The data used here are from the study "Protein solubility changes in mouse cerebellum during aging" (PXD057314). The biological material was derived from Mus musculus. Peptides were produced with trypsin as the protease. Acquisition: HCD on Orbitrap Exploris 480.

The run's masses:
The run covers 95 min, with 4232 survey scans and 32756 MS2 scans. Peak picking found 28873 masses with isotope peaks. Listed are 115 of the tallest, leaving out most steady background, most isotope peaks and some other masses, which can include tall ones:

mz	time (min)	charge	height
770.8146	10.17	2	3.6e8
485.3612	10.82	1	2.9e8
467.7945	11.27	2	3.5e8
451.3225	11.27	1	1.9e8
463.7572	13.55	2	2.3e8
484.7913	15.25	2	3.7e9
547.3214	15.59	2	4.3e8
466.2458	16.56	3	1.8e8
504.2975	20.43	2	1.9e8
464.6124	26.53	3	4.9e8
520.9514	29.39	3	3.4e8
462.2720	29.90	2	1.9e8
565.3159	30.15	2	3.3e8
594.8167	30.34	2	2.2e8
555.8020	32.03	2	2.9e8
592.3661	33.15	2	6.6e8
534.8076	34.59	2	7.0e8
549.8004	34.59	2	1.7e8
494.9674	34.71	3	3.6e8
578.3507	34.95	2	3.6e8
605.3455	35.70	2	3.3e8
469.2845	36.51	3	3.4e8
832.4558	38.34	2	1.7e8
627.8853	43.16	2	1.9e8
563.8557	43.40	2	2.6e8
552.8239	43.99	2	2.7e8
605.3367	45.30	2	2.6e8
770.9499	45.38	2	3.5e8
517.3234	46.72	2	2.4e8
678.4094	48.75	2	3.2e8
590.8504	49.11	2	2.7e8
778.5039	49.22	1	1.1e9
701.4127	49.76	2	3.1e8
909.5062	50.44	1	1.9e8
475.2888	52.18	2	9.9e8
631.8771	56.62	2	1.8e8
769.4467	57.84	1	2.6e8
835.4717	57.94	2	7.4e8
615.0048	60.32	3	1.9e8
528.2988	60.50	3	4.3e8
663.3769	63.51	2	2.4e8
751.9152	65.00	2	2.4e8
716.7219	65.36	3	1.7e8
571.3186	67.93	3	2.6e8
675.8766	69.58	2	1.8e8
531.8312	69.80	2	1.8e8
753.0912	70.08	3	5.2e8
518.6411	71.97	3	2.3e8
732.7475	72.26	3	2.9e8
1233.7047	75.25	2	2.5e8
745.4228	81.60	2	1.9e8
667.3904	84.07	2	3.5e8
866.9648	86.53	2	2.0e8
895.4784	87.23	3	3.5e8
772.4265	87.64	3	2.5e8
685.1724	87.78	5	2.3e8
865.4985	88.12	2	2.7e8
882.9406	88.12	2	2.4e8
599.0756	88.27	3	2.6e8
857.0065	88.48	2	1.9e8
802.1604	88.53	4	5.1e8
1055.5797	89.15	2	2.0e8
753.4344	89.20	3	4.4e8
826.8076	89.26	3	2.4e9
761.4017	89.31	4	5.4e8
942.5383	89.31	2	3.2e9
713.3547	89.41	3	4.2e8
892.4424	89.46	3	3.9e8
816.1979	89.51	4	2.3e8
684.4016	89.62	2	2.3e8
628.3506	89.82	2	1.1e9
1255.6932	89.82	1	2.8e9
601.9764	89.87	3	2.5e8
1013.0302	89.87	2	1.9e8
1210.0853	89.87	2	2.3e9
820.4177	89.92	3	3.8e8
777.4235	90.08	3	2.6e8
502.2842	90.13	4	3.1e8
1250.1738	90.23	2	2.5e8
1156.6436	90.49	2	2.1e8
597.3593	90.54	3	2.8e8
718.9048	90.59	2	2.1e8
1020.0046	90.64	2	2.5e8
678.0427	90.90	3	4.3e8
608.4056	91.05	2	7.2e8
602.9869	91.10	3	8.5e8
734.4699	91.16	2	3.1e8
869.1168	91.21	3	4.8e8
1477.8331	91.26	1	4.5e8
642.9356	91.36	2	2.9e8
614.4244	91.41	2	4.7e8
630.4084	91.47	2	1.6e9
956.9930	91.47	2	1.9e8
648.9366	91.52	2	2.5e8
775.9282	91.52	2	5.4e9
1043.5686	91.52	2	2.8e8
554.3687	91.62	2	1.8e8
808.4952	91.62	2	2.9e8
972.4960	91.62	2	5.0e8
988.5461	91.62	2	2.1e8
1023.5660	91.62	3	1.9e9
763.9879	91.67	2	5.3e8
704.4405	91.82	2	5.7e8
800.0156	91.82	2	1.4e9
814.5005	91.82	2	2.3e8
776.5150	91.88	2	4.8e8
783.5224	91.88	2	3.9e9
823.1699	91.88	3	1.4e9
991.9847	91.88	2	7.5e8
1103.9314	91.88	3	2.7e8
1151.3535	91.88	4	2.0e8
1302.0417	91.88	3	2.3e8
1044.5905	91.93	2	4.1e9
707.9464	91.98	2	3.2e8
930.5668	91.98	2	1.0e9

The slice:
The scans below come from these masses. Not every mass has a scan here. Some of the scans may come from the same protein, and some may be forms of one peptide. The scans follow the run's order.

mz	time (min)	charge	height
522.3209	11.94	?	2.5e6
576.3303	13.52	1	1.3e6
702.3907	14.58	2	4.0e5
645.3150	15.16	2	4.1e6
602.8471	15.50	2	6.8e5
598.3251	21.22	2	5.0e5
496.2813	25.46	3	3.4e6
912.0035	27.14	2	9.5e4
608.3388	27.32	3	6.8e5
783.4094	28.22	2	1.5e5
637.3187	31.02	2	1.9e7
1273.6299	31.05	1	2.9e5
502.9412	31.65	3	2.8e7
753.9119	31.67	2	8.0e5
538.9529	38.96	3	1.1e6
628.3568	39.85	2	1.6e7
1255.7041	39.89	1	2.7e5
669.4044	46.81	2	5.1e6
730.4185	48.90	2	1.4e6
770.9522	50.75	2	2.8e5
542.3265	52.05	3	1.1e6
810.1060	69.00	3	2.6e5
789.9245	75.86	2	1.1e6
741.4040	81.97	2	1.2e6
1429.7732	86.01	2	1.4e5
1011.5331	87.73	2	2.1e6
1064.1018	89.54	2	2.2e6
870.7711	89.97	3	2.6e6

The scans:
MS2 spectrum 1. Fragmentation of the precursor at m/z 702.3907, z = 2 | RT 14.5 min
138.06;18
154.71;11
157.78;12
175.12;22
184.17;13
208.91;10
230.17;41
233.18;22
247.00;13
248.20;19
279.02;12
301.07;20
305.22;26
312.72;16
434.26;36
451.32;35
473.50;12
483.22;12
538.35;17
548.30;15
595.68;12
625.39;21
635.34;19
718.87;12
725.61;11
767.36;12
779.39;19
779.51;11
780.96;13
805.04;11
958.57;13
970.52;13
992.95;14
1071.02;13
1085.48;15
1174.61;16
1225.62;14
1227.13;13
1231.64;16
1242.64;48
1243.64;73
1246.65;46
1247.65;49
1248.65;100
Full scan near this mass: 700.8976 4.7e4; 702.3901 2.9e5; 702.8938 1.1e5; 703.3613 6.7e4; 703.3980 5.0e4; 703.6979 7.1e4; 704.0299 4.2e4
Fragment matches: 305.22 [whole tag]; 434.26 [b1]; 451.32 [y1]; 538.35 [y2]; 548.30 [b2]; 625.39 [y3]; 635.34 [b3]; 779.39 [b5]; 970.52 [y7]
Putative IDs:
1) (tmtpro)-ENSGSSSK(tmtpro): 0.99

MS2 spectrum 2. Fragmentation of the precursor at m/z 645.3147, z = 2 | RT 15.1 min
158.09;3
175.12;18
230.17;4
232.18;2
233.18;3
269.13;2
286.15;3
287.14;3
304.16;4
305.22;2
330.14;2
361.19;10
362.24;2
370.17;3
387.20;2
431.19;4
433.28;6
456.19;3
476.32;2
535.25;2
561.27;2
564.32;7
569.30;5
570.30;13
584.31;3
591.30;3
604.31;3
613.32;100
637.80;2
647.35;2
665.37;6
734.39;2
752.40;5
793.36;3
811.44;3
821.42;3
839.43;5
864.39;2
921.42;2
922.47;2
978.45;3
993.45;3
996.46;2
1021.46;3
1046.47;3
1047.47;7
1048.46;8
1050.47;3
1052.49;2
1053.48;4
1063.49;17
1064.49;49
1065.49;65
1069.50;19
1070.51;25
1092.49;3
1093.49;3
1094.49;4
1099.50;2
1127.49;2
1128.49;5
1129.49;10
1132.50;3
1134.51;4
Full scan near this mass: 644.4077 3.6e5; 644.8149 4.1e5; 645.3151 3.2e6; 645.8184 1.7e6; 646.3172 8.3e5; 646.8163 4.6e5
Fragment matches: 158.09 [y1-NH3]; 175.12 [y1]; 286.15 [y2-H2O]; 287.14 [y2-NH3]; 304.16 [y2]; 305.22 [whole tag]; 362.24 [b1]; 387.20 [y3-CH4SO]; 433.28 [b2]; 456.19 [y8-NH3++]; 561.27 [y5-CH4SO]; 564.32 [b3]; 613.32 [precursor-CH4SO++]; 647.35 [b4-H2O]; 665.37 [b4]; 734.39 [b5-H2O]; 752.40 [b5]; 793.36 [y7-CH4SO]; 811.44 [a6]; 821.42 [b6-H2O]; 839.43 [b6]; 864.39 [y8-CH4SO]; 922.47 [b7-CH4SO]
Putative IDs:
1) (tmtpro)-GAMTSSM(ox)ER: 0.90

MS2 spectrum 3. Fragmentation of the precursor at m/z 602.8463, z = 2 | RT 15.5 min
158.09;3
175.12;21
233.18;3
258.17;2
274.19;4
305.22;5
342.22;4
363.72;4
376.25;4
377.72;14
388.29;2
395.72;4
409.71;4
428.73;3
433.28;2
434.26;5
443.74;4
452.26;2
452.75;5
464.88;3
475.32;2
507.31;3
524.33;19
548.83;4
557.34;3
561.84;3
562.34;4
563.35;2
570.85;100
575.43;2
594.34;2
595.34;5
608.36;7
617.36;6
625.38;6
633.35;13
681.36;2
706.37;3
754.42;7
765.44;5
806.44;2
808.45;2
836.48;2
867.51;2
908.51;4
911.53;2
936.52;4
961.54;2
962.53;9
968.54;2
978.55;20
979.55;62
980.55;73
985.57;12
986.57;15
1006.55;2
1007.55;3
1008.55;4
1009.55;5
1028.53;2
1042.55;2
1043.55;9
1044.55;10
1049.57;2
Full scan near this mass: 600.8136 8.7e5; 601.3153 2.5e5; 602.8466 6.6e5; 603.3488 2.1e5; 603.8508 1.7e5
Fragment matches: 158.09 [y1-NH3]; 175.12 [y1]; 274.19 [y2]; 305.22 [whole tag]; 376.25 [b1]; 409.71 [b5++]; 433.28 [b2]; 507.31 [y4-NH3]; 524.33 [y4]; 570.85 [precursor-CH4SO++]; 594.34 [precursor-NH3++]; 608.36 [y5-NH3]; 617.36 [b4-CH4SO]; 625.38 [y5]; 681.36 [b4]; 754.42 [b5-CH4SO]; 765.44 [y7-CH4SO]; 867.51 [b6-CH4SO]
Putative IDs:
1) (tmtpro)-AGM(ox)THIVR: 0.90

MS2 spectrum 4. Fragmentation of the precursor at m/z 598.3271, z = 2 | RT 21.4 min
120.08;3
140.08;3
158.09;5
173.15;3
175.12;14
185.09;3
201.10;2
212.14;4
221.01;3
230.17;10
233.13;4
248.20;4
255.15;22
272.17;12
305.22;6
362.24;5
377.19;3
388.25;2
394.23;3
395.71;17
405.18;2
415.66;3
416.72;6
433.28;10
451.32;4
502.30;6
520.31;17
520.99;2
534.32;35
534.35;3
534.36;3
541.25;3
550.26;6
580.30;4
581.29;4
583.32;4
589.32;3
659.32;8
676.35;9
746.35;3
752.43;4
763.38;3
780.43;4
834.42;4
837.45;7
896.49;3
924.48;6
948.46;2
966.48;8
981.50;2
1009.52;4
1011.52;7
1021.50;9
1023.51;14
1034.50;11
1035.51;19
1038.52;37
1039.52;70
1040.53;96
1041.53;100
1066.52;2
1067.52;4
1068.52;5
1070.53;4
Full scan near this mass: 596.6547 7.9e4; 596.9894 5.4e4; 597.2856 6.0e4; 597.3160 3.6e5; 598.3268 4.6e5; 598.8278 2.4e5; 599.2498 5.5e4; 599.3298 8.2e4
Fragment matches: 158.09 [y1-NH3]; 175.12 [y1]; 255.15 [y2-NH3]; 272.17 [y2]; 305.22 [whole tag]; 362.24 [b1]; 433.28 [b2]; 502.30 [b3-H2O]; 520.31 [b3]; 589.32 [precursor-H2O++]; 659.32 [y6-NH3]; 676.35 [y6]; 746.35 [y7-NH3]; 752.43 [a5]; 763.38 [y7]; 780.43 [b5]; 834.42 [y8]; 837.45 [b6]; 896.49 [a7]; 924.48 [b7]
Putative IDs:
1) (tmtpro)-GASPYGSPR: 0.99

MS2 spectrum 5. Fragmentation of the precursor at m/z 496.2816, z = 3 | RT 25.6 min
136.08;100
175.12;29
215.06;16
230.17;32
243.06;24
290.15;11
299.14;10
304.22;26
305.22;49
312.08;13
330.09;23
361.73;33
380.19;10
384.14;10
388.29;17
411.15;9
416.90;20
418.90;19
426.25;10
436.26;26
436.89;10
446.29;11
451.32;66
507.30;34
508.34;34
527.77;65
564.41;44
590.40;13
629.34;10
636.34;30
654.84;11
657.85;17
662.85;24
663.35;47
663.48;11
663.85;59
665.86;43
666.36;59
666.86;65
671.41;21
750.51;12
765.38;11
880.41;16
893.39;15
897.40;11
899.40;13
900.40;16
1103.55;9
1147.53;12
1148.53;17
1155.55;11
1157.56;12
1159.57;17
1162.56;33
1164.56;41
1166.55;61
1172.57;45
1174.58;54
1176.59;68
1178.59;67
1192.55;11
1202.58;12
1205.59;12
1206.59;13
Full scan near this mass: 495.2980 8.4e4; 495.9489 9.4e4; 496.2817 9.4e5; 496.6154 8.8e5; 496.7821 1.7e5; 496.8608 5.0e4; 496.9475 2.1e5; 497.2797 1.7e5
Fragment matches: 304.22 [y2++]; 305.22 [whole tag]; 361.73 [y3++]; 426.25 [y4++]; 436.26 [b1]; 451.32 [y1]; 507.30 [b2]; 590.40 [y2-NH3]; 636.34 [b3]; 765.38 [b4]; 880.41 [b5]
Putative IDs:
1) (tmtpro)-MAEEDRK(tmtpro): 0.99

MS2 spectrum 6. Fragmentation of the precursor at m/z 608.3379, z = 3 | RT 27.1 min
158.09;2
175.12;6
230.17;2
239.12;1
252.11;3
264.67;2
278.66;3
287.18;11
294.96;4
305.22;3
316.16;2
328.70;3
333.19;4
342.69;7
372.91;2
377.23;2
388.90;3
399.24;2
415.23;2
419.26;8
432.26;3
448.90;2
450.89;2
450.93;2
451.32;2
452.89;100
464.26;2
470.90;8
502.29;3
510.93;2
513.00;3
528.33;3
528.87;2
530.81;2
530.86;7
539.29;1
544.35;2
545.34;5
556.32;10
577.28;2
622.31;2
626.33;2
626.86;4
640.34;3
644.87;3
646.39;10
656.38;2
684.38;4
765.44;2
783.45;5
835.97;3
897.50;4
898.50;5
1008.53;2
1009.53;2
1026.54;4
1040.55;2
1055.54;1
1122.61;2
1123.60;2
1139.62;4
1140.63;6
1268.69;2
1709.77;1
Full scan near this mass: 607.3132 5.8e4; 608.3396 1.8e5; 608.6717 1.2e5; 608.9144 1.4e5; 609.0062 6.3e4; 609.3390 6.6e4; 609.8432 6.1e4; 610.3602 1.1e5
Fragment matches: 158.09 [y1-NH3]; 175.12 [y1]; 278.66 [b2++]; 305.22 [whole tag]; 316.16 [y3-NH3]; 333.19 [y3]; 342.69 [b3++]; 399.24 [b4++]; 415.23 [y4-NH3]; 419.26 [b1]; 432.26 [y4]; 528.33 [a2]; 539.29 [b2-NH3]; 545.34 [y5]; 556.32 [b2]; 646.39 [y6]; 656.38 [a3]; 684.38 [b3]; 765.44 [y7-H2O]; 783.45 [y7]; 897.50 [y8]; 898.50 [y8 isotope]; 1008.53 [y9-H2O]; 1009.53 [y9-H2O isotope]; 1026.54 [y9]; 1040.55 [b6]; 1139.62 [y10]
Putative IDs:
1) (tmtpro)-NHQLENHTIVGTR: 0.99

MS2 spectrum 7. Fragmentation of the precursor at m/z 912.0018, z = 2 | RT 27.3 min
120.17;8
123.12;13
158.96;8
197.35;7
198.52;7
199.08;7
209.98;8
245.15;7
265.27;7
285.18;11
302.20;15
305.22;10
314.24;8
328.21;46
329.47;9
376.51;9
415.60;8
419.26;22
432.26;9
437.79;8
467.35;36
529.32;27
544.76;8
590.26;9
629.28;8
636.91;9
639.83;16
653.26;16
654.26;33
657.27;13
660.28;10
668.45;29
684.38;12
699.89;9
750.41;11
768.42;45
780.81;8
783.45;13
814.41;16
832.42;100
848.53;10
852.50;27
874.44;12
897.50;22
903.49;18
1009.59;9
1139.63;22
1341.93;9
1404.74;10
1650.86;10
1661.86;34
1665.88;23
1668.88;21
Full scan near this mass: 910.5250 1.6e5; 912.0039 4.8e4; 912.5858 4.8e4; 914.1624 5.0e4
Same neutral mass as scan 6, at another charge and at about the same time. The peaks in common include scan 6's b1, b3, y4, y7, y8 and y10.
Fragment matches: 305.22 [whole tag]; 419.26 [b1]; 432.26 [y4]; 639.83 [b8++]; 684.38 [b3]; 783.45 [y7]; 897.50 [y8]; 903.49 [precursor-NH3++]; 1139.63 [y10]; 1404.74 [y12]
Putative IDs:
1) (tmtpro)-NHQLENHTIVGTR: 0.99

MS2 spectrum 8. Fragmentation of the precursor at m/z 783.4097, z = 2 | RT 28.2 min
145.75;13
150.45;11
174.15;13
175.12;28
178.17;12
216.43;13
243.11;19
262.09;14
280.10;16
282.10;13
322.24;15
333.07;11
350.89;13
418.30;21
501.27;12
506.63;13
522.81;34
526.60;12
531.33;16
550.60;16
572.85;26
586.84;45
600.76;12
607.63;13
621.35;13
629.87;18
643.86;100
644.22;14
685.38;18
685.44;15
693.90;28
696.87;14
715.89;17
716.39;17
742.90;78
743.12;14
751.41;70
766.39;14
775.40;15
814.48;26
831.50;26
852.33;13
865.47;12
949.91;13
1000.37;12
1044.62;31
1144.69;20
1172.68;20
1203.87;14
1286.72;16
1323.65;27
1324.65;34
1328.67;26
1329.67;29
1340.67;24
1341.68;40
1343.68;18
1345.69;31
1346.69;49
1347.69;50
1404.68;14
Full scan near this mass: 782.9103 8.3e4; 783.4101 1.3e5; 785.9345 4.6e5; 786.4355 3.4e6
Fragment matches: 262.09 [y2-H2O]; 280.10 [y2]; 418.30 [b1]; 522.81 [b6++]; 586.84 [b7++]; 643.86 [b8++]; 685.44 [b3-NH3]; 751.41 [precursor-CH4SO++]; 814.48 [b4-NH3]; 831.50 [b4]; 1044.62 [b6]; 1144.69 [a7]; 1172.68 [b7]; 1286.72 [b8]
Putative IDs:
1) (tmtpro)-LRQEVNQNM(ox)N: 0.95

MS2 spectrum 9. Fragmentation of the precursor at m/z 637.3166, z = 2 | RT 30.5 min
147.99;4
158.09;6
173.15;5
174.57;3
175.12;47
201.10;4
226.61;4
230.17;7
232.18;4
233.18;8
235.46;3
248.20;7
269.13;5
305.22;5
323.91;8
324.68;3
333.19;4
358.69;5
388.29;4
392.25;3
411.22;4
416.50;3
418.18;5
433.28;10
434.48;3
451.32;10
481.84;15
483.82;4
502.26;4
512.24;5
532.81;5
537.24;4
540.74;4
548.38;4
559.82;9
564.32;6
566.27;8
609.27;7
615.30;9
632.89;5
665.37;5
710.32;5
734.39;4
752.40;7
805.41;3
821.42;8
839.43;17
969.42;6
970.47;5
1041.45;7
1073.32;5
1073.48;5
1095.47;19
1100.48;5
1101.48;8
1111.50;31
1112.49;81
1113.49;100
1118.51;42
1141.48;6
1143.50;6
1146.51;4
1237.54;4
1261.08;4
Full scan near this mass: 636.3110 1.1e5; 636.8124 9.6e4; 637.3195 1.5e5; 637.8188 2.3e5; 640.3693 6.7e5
Relative to scan 2, the neutral mass is about 16.00 Da lighter. The peaks in common include that scan's b2, b3, b4, b5, b6 and y1.
Fragment matches: 158.09 [y1-NH3]; 175.12 [y1]; 305.22 [whole tag]; 418.18 [y3-NH3]; 433.28 [b2]; 564.32 [b3]; 609.27 [y5]; 665.37 [b4]; 710.32 [y6]; 734.39 [b5-H2O]; 752.40 [b5]; 821.42 [b6-H2O]; 839.43 [b6]; 970.47 [b7]
Putative IDs:
1) (tmtpro)-GAMTSSMER: 0.99

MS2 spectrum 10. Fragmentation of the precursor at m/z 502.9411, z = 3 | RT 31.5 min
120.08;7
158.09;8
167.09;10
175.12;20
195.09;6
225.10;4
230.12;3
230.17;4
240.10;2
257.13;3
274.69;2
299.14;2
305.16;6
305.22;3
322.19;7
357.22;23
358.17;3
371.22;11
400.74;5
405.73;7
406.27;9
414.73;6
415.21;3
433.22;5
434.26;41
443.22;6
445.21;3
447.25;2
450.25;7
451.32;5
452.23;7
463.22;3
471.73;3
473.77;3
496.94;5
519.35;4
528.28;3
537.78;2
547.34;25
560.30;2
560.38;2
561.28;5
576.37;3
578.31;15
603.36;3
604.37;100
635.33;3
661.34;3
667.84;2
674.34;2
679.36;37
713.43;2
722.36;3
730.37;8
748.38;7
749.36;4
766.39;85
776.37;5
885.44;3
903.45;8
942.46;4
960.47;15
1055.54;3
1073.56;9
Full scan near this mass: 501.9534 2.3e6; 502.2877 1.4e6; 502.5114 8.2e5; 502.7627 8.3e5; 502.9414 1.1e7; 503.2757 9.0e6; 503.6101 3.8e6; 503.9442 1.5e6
Fragment matches: 120.08 [immonium F]; 158.09 [y1-NH3]; 167.09 [int GH-CO]; 175.12 [y1]; 195.09 [int GH]; 225.10 [int HS]; 230.12 [int TQ]; 257.13 [int QQ]; 305.16 [y2-NH3]; 305.22 [whole tag]; 322.19 [y2]; 358.17 [int TQQ]; 371.22 [b4++]; 405.73 [b5-H2O++]; 406.27 [a1]; 414.73 [b5++]; 433.22 [y3-NH3]; 434.26 [b1]; 443.22 [y7-H2O++]; 445.21 [int STQQ]; 450.25 [y3]; 452.23 [y7++]; 471.73 [y8-H2O++]; 496.94 [precursor-H2O+++]; 519.35 [a2]; 528.28 [y9-H2O++]; 547.34 [b2]; 560.30 [y4-H2O]; 561.28 [y4-NH3]; 576.37 [a3]; 578.31 [y4]; 604.37 [b3]; 661.34 [y5-H2O]; 679.36 [y5]; 748.38 [y6-H2O]; 749.36 [y6-NH3]; 766.39 [y6]; 885.44 [y7-H2O]; 903.45 [y7]; 942.46 [y8-H2O]; 960.47 [y8]; 1055.54 [y9-H2O]; 1073.56 [y9]
Putative IDs:
1) (tmtpro)-ELGHSTQQFR: 0.99

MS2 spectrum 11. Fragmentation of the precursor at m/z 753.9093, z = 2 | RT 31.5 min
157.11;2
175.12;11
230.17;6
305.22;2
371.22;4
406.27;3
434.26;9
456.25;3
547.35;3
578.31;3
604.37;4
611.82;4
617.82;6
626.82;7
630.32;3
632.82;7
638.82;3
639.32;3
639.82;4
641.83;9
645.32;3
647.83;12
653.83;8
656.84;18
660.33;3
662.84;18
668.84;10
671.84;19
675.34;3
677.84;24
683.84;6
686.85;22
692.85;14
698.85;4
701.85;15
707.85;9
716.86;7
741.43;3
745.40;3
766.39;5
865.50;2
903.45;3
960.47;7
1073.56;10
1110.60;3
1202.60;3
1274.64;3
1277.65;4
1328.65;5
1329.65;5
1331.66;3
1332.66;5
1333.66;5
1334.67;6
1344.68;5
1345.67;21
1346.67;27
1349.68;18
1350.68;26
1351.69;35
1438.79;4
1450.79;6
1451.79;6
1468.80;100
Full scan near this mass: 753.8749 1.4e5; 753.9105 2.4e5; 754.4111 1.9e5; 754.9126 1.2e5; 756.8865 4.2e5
The same neutral mass as scan 10, in a different charge state and at about the same time. Shared peaks include that scan's b2, b3, y1, y4, y6, y7, y8 and y9.
Fragment matches: 157.11 [y1-H2O]; 175.12 [y1]; 305.22 [whole tag]; 406.27 [a1]; 434.26 [b1]; 456.25 [b6-H2O++]; 547.35 [b2]; 578.31 [y4]; 604.37 [b3]; 741.43 [b4]; 745.40 [precursor-NH3++]; 766.39 [y6]; 903.45 [y7]; 960.47 [y8]; 1073.56 [y9]
Putative IDs:
1) (tmtpro)-ELGHSTQQFR: 0.90

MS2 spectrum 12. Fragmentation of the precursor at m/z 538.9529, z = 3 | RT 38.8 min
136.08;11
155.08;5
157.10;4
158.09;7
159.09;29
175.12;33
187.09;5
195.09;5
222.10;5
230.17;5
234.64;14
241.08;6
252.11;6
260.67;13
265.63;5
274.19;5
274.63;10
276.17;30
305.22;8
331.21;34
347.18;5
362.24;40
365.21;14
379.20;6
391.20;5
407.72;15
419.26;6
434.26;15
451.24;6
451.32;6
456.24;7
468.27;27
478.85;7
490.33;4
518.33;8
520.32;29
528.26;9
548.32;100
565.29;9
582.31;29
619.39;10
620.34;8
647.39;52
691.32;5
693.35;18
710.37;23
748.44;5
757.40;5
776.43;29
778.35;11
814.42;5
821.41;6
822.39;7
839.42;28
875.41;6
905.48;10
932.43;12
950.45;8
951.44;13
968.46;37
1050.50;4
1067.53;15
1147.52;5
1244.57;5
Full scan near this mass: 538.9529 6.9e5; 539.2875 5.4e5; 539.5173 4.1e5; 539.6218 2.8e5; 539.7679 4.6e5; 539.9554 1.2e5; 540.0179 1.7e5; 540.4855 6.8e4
Fragment matches: 157.10 [int GV]; 158.09 [y1-NH3]; 159.09 [immonium W]; 175.12 [y1]; 195.09 [int HG]; 234.64 [y4++]; 252.11 [int NH]; 274.19 [y2]; 305.22 [whole tag]; 331.21 [y3]; 347.18 [y6-NH3++]; 362.24 [b1]; 451.24 [y4-NH3]; 468.27 [y4]; 520.32 [a2]; 548.32 [b2]; 565.29 [y5-NH3]; 582.31 [y5]; 619.39 [a3]; 647.39 [b3]; 693.35 [y6-NH3]; 710.37 [y6]; 748.44 [a4]; 776.43 [b4]; 821.41 [y7-H2O]; 822.39 [y7-NH3]; 839.42 [y7]; 905.48 [b5]; 950.45 [y8-H2O]; 951.44 [y8-NH3]; 968.46 [y8]; 1050.50 [y9-NH3]; 1067.53 [y9]
Putative IDs:
1) (tmtpro)-GWVEEQNHGVR: 0.99

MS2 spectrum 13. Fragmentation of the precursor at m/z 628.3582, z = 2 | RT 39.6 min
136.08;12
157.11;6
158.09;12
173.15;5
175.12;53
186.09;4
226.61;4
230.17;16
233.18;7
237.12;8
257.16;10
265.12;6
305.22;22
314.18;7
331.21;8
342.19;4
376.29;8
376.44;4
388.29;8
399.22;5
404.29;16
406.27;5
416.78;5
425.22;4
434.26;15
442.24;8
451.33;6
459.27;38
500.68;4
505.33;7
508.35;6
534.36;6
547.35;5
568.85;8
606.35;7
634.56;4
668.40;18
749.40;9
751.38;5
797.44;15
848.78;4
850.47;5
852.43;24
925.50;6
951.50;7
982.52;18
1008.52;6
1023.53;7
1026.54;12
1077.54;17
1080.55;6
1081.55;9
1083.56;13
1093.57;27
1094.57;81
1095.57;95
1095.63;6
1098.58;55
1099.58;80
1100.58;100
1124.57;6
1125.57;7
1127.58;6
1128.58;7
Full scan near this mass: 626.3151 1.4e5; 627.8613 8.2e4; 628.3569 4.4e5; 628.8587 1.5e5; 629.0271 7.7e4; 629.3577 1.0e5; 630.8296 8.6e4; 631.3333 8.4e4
Fragment matches: 136.08 [immonium Y]; 157.11 [y1-H2O]; 158.09 [y1-NH3]; 175.12 [y1]; 257.16 [y2-NH3]; 305.22 [whole tag]; 314.18 [y3-NH3]; 331.21 [y3]; 376.29 [a1]; 404.29 [b1]; 442.24 [y4-NH3]; 459.27 [y4]; 505.33 [b2]; 668.40 [b3]; 751.38 [y6]; 797.44 [b4]; 852.43 [y7]; 925.50 [b5]; 982.52 [b6]
Putative IDs:
1) (tmtpro)-VTYEQGVR: 0.99

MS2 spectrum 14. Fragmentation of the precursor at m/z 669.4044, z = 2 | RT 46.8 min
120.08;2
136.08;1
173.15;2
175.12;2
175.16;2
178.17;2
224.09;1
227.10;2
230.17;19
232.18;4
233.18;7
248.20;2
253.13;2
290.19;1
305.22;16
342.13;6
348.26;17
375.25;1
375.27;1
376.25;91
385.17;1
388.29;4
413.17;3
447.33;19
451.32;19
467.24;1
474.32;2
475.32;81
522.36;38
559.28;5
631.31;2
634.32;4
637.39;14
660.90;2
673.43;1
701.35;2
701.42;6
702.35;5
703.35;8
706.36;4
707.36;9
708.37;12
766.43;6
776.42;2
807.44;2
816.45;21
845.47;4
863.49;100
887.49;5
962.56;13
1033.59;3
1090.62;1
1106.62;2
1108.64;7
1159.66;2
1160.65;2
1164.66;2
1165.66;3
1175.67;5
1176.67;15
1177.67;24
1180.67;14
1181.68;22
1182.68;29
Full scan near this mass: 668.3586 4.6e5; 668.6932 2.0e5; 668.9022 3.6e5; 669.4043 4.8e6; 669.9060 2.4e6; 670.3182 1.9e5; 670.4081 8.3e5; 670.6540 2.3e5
Fragment matches: 227.10 [int PE]; 305.22 [whole tag]; 342.13 [int PED]; 348.26 [a1]; 376.25 [b1]; 413.17 [int PEDA]; 447.33 [a2]; 451.32 [y1]; 475.32 [b2]; 522.36 [y2]; 637.39 [y3]; 673.43 [a4]; 701.42 [b4]; 766.43 [y4]; 816.45 [b5]; 845.47 [y5-H2O]; 863.49 [y5]; 887.49 [b6]; 962.56 [y6]
Putative IDs:
1) (tmtpro)-AVPEDAK(tmtpro): 0.99

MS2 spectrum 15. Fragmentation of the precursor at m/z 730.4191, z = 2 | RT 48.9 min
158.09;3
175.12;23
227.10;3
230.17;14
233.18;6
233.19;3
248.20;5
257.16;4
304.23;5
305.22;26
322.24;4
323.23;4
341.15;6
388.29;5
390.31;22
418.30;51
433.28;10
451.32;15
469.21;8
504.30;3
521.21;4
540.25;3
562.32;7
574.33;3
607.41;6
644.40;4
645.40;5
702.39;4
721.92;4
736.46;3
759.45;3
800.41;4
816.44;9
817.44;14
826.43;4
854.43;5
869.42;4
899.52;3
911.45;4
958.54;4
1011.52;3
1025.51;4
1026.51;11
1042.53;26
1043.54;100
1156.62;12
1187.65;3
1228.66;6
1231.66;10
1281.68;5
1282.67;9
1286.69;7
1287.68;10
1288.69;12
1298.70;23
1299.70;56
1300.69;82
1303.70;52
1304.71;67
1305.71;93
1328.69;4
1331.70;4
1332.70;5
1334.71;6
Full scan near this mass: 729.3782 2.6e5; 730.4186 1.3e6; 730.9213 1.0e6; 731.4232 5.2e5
Fragment matches: 158.09 [y1-NH3]; 175.12 [y1]; 257.16 [y2-NH3]; 305.22 [whole tag]; 390.31 [a1]; 418.30 [b1]; 574.33 [y5]; 644.40 [b3]; 702.39 [y6]; 816.44 [y7]; 1025.51 [y9-NH3]; 1042.53 [y9]
Putative IDs:
1) (tmtpro)-LPENQATQVR: 0.99

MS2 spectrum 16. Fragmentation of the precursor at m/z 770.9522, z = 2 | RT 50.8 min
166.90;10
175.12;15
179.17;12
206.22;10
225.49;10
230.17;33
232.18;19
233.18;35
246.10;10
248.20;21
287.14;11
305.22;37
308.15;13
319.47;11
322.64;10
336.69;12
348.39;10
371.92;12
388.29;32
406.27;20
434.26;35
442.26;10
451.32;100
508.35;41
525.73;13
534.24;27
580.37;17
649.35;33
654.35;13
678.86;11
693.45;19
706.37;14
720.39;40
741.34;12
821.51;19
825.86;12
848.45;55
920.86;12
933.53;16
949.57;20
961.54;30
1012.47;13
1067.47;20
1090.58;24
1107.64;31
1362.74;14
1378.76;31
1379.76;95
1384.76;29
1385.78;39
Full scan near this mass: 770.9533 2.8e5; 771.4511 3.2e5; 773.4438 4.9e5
Fragment matches: 287.14 [int GTGA]; 305.22 [whole tag]; 406.27 [a1]; 434.26 [b1]; 451.32 [y1]; 580.37 [y2]; 649.35 [b4]; 693.45 [y3]; 720.39 [b5]; 821.51 [y4]; 848.45 [b6]; 933.53 [a7]; 949.57 [y6]; 961.54 [b7]; 1090.58 [b8]; 1107.64 [y8]
Putative IDs:
1) (tmtpro)-EGTGAQLEK(tmtpro): 0.99

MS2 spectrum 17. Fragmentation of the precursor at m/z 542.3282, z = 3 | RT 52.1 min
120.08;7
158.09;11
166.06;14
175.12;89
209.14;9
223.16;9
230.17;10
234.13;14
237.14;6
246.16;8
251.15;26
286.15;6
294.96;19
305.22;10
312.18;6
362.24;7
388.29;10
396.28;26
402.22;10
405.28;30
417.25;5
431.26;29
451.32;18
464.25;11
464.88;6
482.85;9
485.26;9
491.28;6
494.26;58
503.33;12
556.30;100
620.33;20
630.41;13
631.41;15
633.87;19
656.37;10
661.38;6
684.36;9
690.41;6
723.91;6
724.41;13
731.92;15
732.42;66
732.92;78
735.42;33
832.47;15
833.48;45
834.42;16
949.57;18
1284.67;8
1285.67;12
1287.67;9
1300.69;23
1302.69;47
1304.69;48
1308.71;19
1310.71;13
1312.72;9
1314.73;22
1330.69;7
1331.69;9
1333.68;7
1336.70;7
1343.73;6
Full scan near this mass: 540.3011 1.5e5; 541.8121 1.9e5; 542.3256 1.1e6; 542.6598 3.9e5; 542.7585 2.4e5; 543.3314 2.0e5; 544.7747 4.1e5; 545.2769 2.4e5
Fragment matches: 158.09 [y1-NH3]; 175.12 [y1]; 246.16 [y2]; 305.22 [whole tag]; 362.24 [b1]; 396.28 [y4++]; 491.28 [b2]; 503.33 [y6++]; 620.33 [b3]; 633.87 [b6++]; 690.41 [b7++]; 834.42 [b5]
Putative IDs:
1) (tmtpro)-GEEVDK(tmtpro)LAR: 0.99

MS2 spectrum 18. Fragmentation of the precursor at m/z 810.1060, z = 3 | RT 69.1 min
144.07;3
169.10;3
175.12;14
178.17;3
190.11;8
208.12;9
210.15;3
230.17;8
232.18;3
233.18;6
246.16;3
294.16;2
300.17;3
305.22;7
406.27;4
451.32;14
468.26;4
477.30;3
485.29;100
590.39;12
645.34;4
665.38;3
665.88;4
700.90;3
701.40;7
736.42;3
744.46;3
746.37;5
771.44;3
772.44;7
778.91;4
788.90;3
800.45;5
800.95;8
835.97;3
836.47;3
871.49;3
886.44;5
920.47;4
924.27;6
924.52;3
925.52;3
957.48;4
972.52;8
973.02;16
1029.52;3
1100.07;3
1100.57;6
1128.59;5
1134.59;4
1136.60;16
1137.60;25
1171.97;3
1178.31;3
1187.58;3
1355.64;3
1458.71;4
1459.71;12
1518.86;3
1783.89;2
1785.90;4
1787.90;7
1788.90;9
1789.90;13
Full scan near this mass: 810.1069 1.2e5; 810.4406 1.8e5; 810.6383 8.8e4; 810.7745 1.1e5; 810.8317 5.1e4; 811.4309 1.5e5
Fragment matches: 169.10 [int PA]; 175.12 [y1]; 246.16 [y2]; 300.17 [y3-NH3]; 305.22 [whole tag]; 406.27 [b1]; 468.26 [y5-NH3]; 477.30 [b2]; 485.29 [y5]; 590.39 [b3]; 665.38 [b11++]; 665.88 [b11++ isotope]; 700.90 [b12++]; 736.42 [b13++]; 744.46 [b5]; 800.45 [b15++]; 800.95 [b15++ isotope]; 835.97 [b16++]; 836.47 [b16++ isotope]; 871.49 [b17++]; 886.44 [y10]; 957.48 [y11]; 972.52 [b19++]; 973.02 [b19++ isotope]
Putative IDs:
1) (tmtpro)-TALPGRSEAAAAAAGAASDPAAAR: 0.99

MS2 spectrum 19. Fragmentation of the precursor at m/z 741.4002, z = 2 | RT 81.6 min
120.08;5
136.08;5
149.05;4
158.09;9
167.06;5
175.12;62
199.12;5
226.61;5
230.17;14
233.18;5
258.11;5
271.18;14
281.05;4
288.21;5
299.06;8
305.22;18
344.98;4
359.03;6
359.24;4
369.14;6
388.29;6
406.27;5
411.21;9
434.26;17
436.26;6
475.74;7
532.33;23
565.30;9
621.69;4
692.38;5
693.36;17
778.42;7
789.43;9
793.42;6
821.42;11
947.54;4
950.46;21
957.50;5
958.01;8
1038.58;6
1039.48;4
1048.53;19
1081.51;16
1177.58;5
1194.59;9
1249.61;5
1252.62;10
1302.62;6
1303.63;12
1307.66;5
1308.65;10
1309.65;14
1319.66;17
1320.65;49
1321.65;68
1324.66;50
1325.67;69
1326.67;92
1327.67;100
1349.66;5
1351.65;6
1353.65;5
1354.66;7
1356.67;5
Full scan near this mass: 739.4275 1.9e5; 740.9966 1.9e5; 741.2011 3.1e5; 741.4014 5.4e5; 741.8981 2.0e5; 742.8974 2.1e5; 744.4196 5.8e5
Fragment matches: 158.09 [y1-NH3]; 175.12 [y1]; 271.18 [y2-NH3]; 288.21 [y2]; 305.22 [whole tag]; 406.27 [a1]; 434.26 [b1]; 532.33 [y4]; 565.30 [b2]; 693.36 [b3]; 789.43 [y6]; 793.42 [a4]; 821.42 [b4]; 950.46 [b5]; 1048.53 [y8]; 1081.51 [b6]; 1194.59 [b7]; 1307.66 [b8]
Putative IDs:
1) (tmtpro)-EMQQEMLLR: 0.99

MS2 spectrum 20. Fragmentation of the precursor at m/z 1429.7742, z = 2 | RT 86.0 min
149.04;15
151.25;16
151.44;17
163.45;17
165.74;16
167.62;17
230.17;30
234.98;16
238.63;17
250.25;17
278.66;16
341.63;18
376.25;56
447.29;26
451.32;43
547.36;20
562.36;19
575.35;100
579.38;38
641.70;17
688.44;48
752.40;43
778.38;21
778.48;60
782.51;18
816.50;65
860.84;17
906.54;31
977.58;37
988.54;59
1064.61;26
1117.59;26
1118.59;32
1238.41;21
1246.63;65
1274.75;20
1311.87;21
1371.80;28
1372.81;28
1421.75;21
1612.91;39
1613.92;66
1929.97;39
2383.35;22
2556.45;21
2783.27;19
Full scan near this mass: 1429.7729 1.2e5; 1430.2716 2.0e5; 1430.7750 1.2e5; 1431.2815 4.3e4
Fragment matches: 376.25 [b1]; 447.29 [b2]; 451.32 [y1]; 547.36 [a3]; 562.36 [y2-NH3]; 575.35 [b3]; 579.38 [y2]; 688.44 [b4]; 778.48 [y4]; 816.50 [b5]; 906.54 [y5]; 977.58 [y6]; 988.54 [b7]; 1064.61 [y7]; 1117.59 [b8]; 1118.59 [b8 isotope]; 1246.63 [b9]; 1274.75 [y9]; 1371.80 [y10]; 1372.81 [y10 isotope]; 1612.91 [y13]; 1613.92 [y13 isotope]
Putative IDs:
1) (tmtpro)-AAQLQGDEEPSGPPLSAQAQQK(tmtpro): 0.99

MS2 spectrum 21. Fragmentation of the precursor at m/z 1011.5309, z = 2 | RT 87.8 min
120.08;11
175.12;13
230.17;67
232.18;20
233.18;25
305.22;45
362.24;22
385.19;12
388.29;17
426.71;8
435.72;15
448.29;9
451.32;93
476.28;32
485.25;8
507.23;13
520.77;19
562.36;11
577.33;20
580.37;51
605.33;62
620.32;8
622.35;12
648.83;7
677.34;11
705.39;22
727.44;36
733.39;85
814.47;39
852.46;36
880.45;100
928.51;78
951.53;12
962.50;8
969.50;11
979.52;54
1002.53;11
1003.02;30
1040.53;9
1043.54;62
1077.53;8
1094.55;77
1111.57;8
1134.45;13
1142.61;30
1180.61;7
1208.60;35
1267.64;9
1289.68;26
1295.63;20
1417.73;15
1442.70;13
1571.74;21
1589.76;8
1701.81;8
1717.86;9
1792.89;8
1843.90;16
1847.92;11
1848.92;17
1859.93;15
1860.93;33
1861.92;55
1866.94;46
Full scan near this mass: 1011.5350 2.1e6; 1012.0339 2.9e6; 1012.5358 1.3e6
Fragment matches: 120.08 [immonium F]; 305.22 [whole tag]; 362.24 [b1]; 448.29 [a2]; 451.32 [y1]; 476.28 [b2]; 562.36 [y2-H2O]; 577.33 [a3]; 580.37 [y2]; 605.33 [b3]; 705.39 [a4]; 727.44 [y3]; 733.39 [b4]; 814.47 [y4]; 852.46 [a5]; 880.45 [b5]; 928.51 [y5]; 951.53 [a6]; 962.50 [b6-NH3]; 979.52 [b6]; 1002.53 [precursor-H2O++]; 1003.02 [precursor-NH3++]; 1043.54 [y6]; 1077.53 [b7-NH3]; 1094.55 [b7]; 1142.61 [y7]; 1180.61 [a8]; 1208.60 [b8]; 1267.64 [a9]; 1289.68 [y8]; 1295.63 [b9]; 1417.73 [y9]; 1442.70 [b10]; 1571.74 [b11]
Putative IDs:
1) (tmtpro)-GNEQFVDNSFEK(tmtpro): 0.99

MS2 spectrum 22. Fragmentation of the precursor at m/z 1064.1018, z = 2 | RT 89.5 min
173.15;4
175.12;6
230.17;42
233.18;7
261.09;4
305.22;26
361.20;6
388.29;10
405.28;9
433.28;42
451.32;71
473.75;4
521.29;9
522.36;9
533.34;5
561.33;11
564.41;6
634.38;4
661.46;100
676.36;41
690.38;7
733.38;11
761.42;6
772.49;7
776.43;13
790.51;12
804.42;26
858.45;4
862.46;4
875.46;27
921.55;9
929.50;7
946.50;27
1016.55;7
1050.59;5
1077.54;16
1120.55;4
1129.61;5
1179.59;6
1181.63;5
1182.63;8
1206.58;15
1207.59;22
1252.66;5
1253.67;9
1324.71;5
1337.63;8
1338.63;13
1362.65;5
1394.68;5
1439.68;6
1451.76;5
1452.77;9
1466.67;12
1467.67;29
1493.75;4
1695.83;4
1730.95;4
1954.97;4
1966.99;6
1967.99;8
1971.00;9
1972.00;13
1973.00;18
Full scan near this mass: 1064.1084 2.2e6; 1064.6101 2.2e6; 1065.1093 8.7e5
Fragment matches: 305.22 [whole tag]; 451.32 [y1]; 521.29 [b2]; 522.36 [y2]; 634.38 [b3]; 1179.59 [b9]
Putative IDs:
1) (tmtpro)-SELGASSENVDVIAK(tmtpro): 0.90

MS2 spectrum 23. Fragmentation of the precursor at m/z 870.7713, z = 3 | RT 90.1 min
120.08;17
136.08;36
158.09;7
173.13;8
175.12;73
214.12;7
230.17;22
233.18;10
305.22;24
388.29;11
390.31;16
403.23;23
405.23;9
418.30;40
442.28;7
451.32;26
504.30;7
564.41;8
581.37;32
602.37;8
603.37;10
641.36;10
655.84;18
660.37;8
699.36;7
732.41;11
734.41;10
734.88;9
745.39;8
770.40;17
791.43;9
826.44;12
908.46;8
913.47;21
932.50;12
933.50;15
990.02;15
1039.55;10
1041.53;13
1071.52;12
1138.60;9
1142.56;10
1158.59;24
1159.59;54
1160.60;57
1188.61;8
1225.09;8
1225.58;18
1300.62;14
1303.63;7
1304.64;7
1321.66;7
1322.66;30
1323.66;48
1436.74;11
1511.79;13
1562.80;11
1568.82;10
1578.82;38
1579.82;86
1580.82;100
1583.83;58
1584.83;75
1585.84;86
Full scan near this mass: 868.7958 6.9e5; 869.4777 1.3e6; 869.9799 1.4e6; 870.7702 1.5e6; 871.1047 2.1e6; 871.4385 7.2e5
Fragment matches: 136.08 [immonium Y]; 158.09 [y1-NH3]; 175.12 [y1]; 305.22 [whole tag]; 403.23 [y3]; 655.84 [b8++]; 660.37 [b3-NH3]; 699.36 [b9++]; 734.88 [b10++]; 745.39 [y6]; 770.40 [b11++]; 908.46 [y7]; 1071.52 [y8]; 1142.56 [y9]; 1300.62 [y11]
Putative IDs:
1) (tmtpro)-SREYQLNDSAAYYLNDLDR: 0.90

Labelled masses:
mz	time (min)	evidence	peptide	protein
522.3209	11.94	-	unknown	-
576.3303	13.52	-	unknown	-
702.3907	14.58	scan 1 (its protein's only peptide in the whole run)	(tmtpro)-ENSGSSSK(tmtpro)	Aff4 (rests on one peptide)
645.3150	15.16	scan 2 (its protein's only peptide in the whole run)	(tmtpro)-GAMTSSM(ox)ER	Myef2 (rests on one peptide)
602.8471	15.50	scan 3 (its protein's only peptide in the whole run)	(tmtpro)-AGM(ox)THIVR	Rpl3 (rests on one peptide)
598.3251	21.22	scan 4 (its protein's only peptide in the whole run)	(tmtpro)-GASPYGSPR	Rif1 (rests on one peptide)
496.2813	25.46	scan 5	(tmtpro)-MAEEDRK(tmtpro)	Pre-mRNA-splicing factor ATP-dependent RNA helicase DHX16 (Q80TX4)
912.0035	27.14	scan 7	(tmtpro)-NHQLENHTIVGTR	Anks1b
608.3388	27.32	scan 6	(tmtpro)-NHQLENHTIVGTR	Anks1b
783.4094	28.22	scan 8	(tmtpro)-LRQEVNQNM(ox)N	Tomm34 (or a close relative)
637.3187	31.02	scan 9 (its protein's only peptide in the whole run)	(tmtpro)-GAMTSSMER	Myef2 (rests on one peptide)
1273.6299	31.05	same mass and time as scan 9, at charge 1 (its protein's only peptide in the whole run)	(tmtpro)-GAMTSSMER	Myef2 (rests on one peptide)
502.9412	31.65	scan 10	(tmtpro)-ELGHSTQQFR	Bcar1
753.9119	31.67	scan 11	(tmtpro)-ELGHSTQQFR	Bcar1
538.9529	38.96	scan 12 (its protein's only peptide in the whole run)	(tmtpro)-GWVEEQNHGVR	Senp2 (rests on one peptide)
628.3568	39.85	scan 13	(tmtpro)-VTYEQGVR	Nova2
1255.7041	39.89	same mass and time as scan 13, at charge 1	(tmtpro)-VTYEQGVR	Nova2
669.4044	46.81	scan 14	(tmtpro)-AVPEDAK(tmtpro)	Bcar1
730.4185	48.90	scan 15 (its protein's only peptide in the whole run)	(tmtpro)-LPENQATQVR	Ints4 (rests on one peptide)
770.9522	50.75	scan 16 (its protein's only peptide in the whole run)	(tmtpro)-EGTGAQLEK(tmtpro)	Zswim9 (rests on one peptide)
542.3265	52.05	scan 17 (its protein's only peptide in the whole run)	(tmtpro)-GEEVDK(tmtpro)LAR	Cwc22 (rests on one peptide)
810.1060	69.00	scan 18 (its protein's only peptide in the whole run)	(tmtpro)-TALPGRSEAAAAAAGAASDPAAAR	Naa30 (rests on one peptide)
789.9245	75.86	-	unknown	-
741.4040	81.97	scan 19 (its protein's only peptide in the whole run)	(tmtpro)-EMQQEMLLR	Kif3c (rests on one peptide)
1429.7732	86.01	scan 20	(tmtpro)-AAQLQGDEEPSGPPLSAQAQQK(tmtpro)	Pre-mRNA-splicing factor ATP-dependent RNA helicase DHX16 (Q80TX4)
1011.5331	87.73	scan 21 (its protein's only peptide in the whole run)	(tmtpro)-GNEQFVDNSFEK(tmtpro)	Ccp110 (rests on one peptide)
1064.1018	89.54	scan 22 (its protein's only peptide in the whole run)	(tmtpro)-SELGASSENVDVIAK(tmtpro)	Ears2 (rests on one peptide)
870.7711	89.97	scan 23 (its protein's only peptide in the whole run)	(tmtpro)-SREYQLNDSAAYYLNDLDR	Gnai1 (rests on one peptide)

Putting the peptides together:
- Scans 5 and 20: 2 peptides of Pre-mRNA-splicing factor ATP-dependent RNA helicase DHX16 (mKIAA0577, Q80TX4). These scans cover residues 219-225 and 373-394 of its 1018 residues.
- Scans 10, 11 and 14: 2 peptides of Breast cancer anti-estrogen resistance protein 1 (Bcar1, Q61140). These scans cover residues 589-595 and 856-865 of its 874 residues.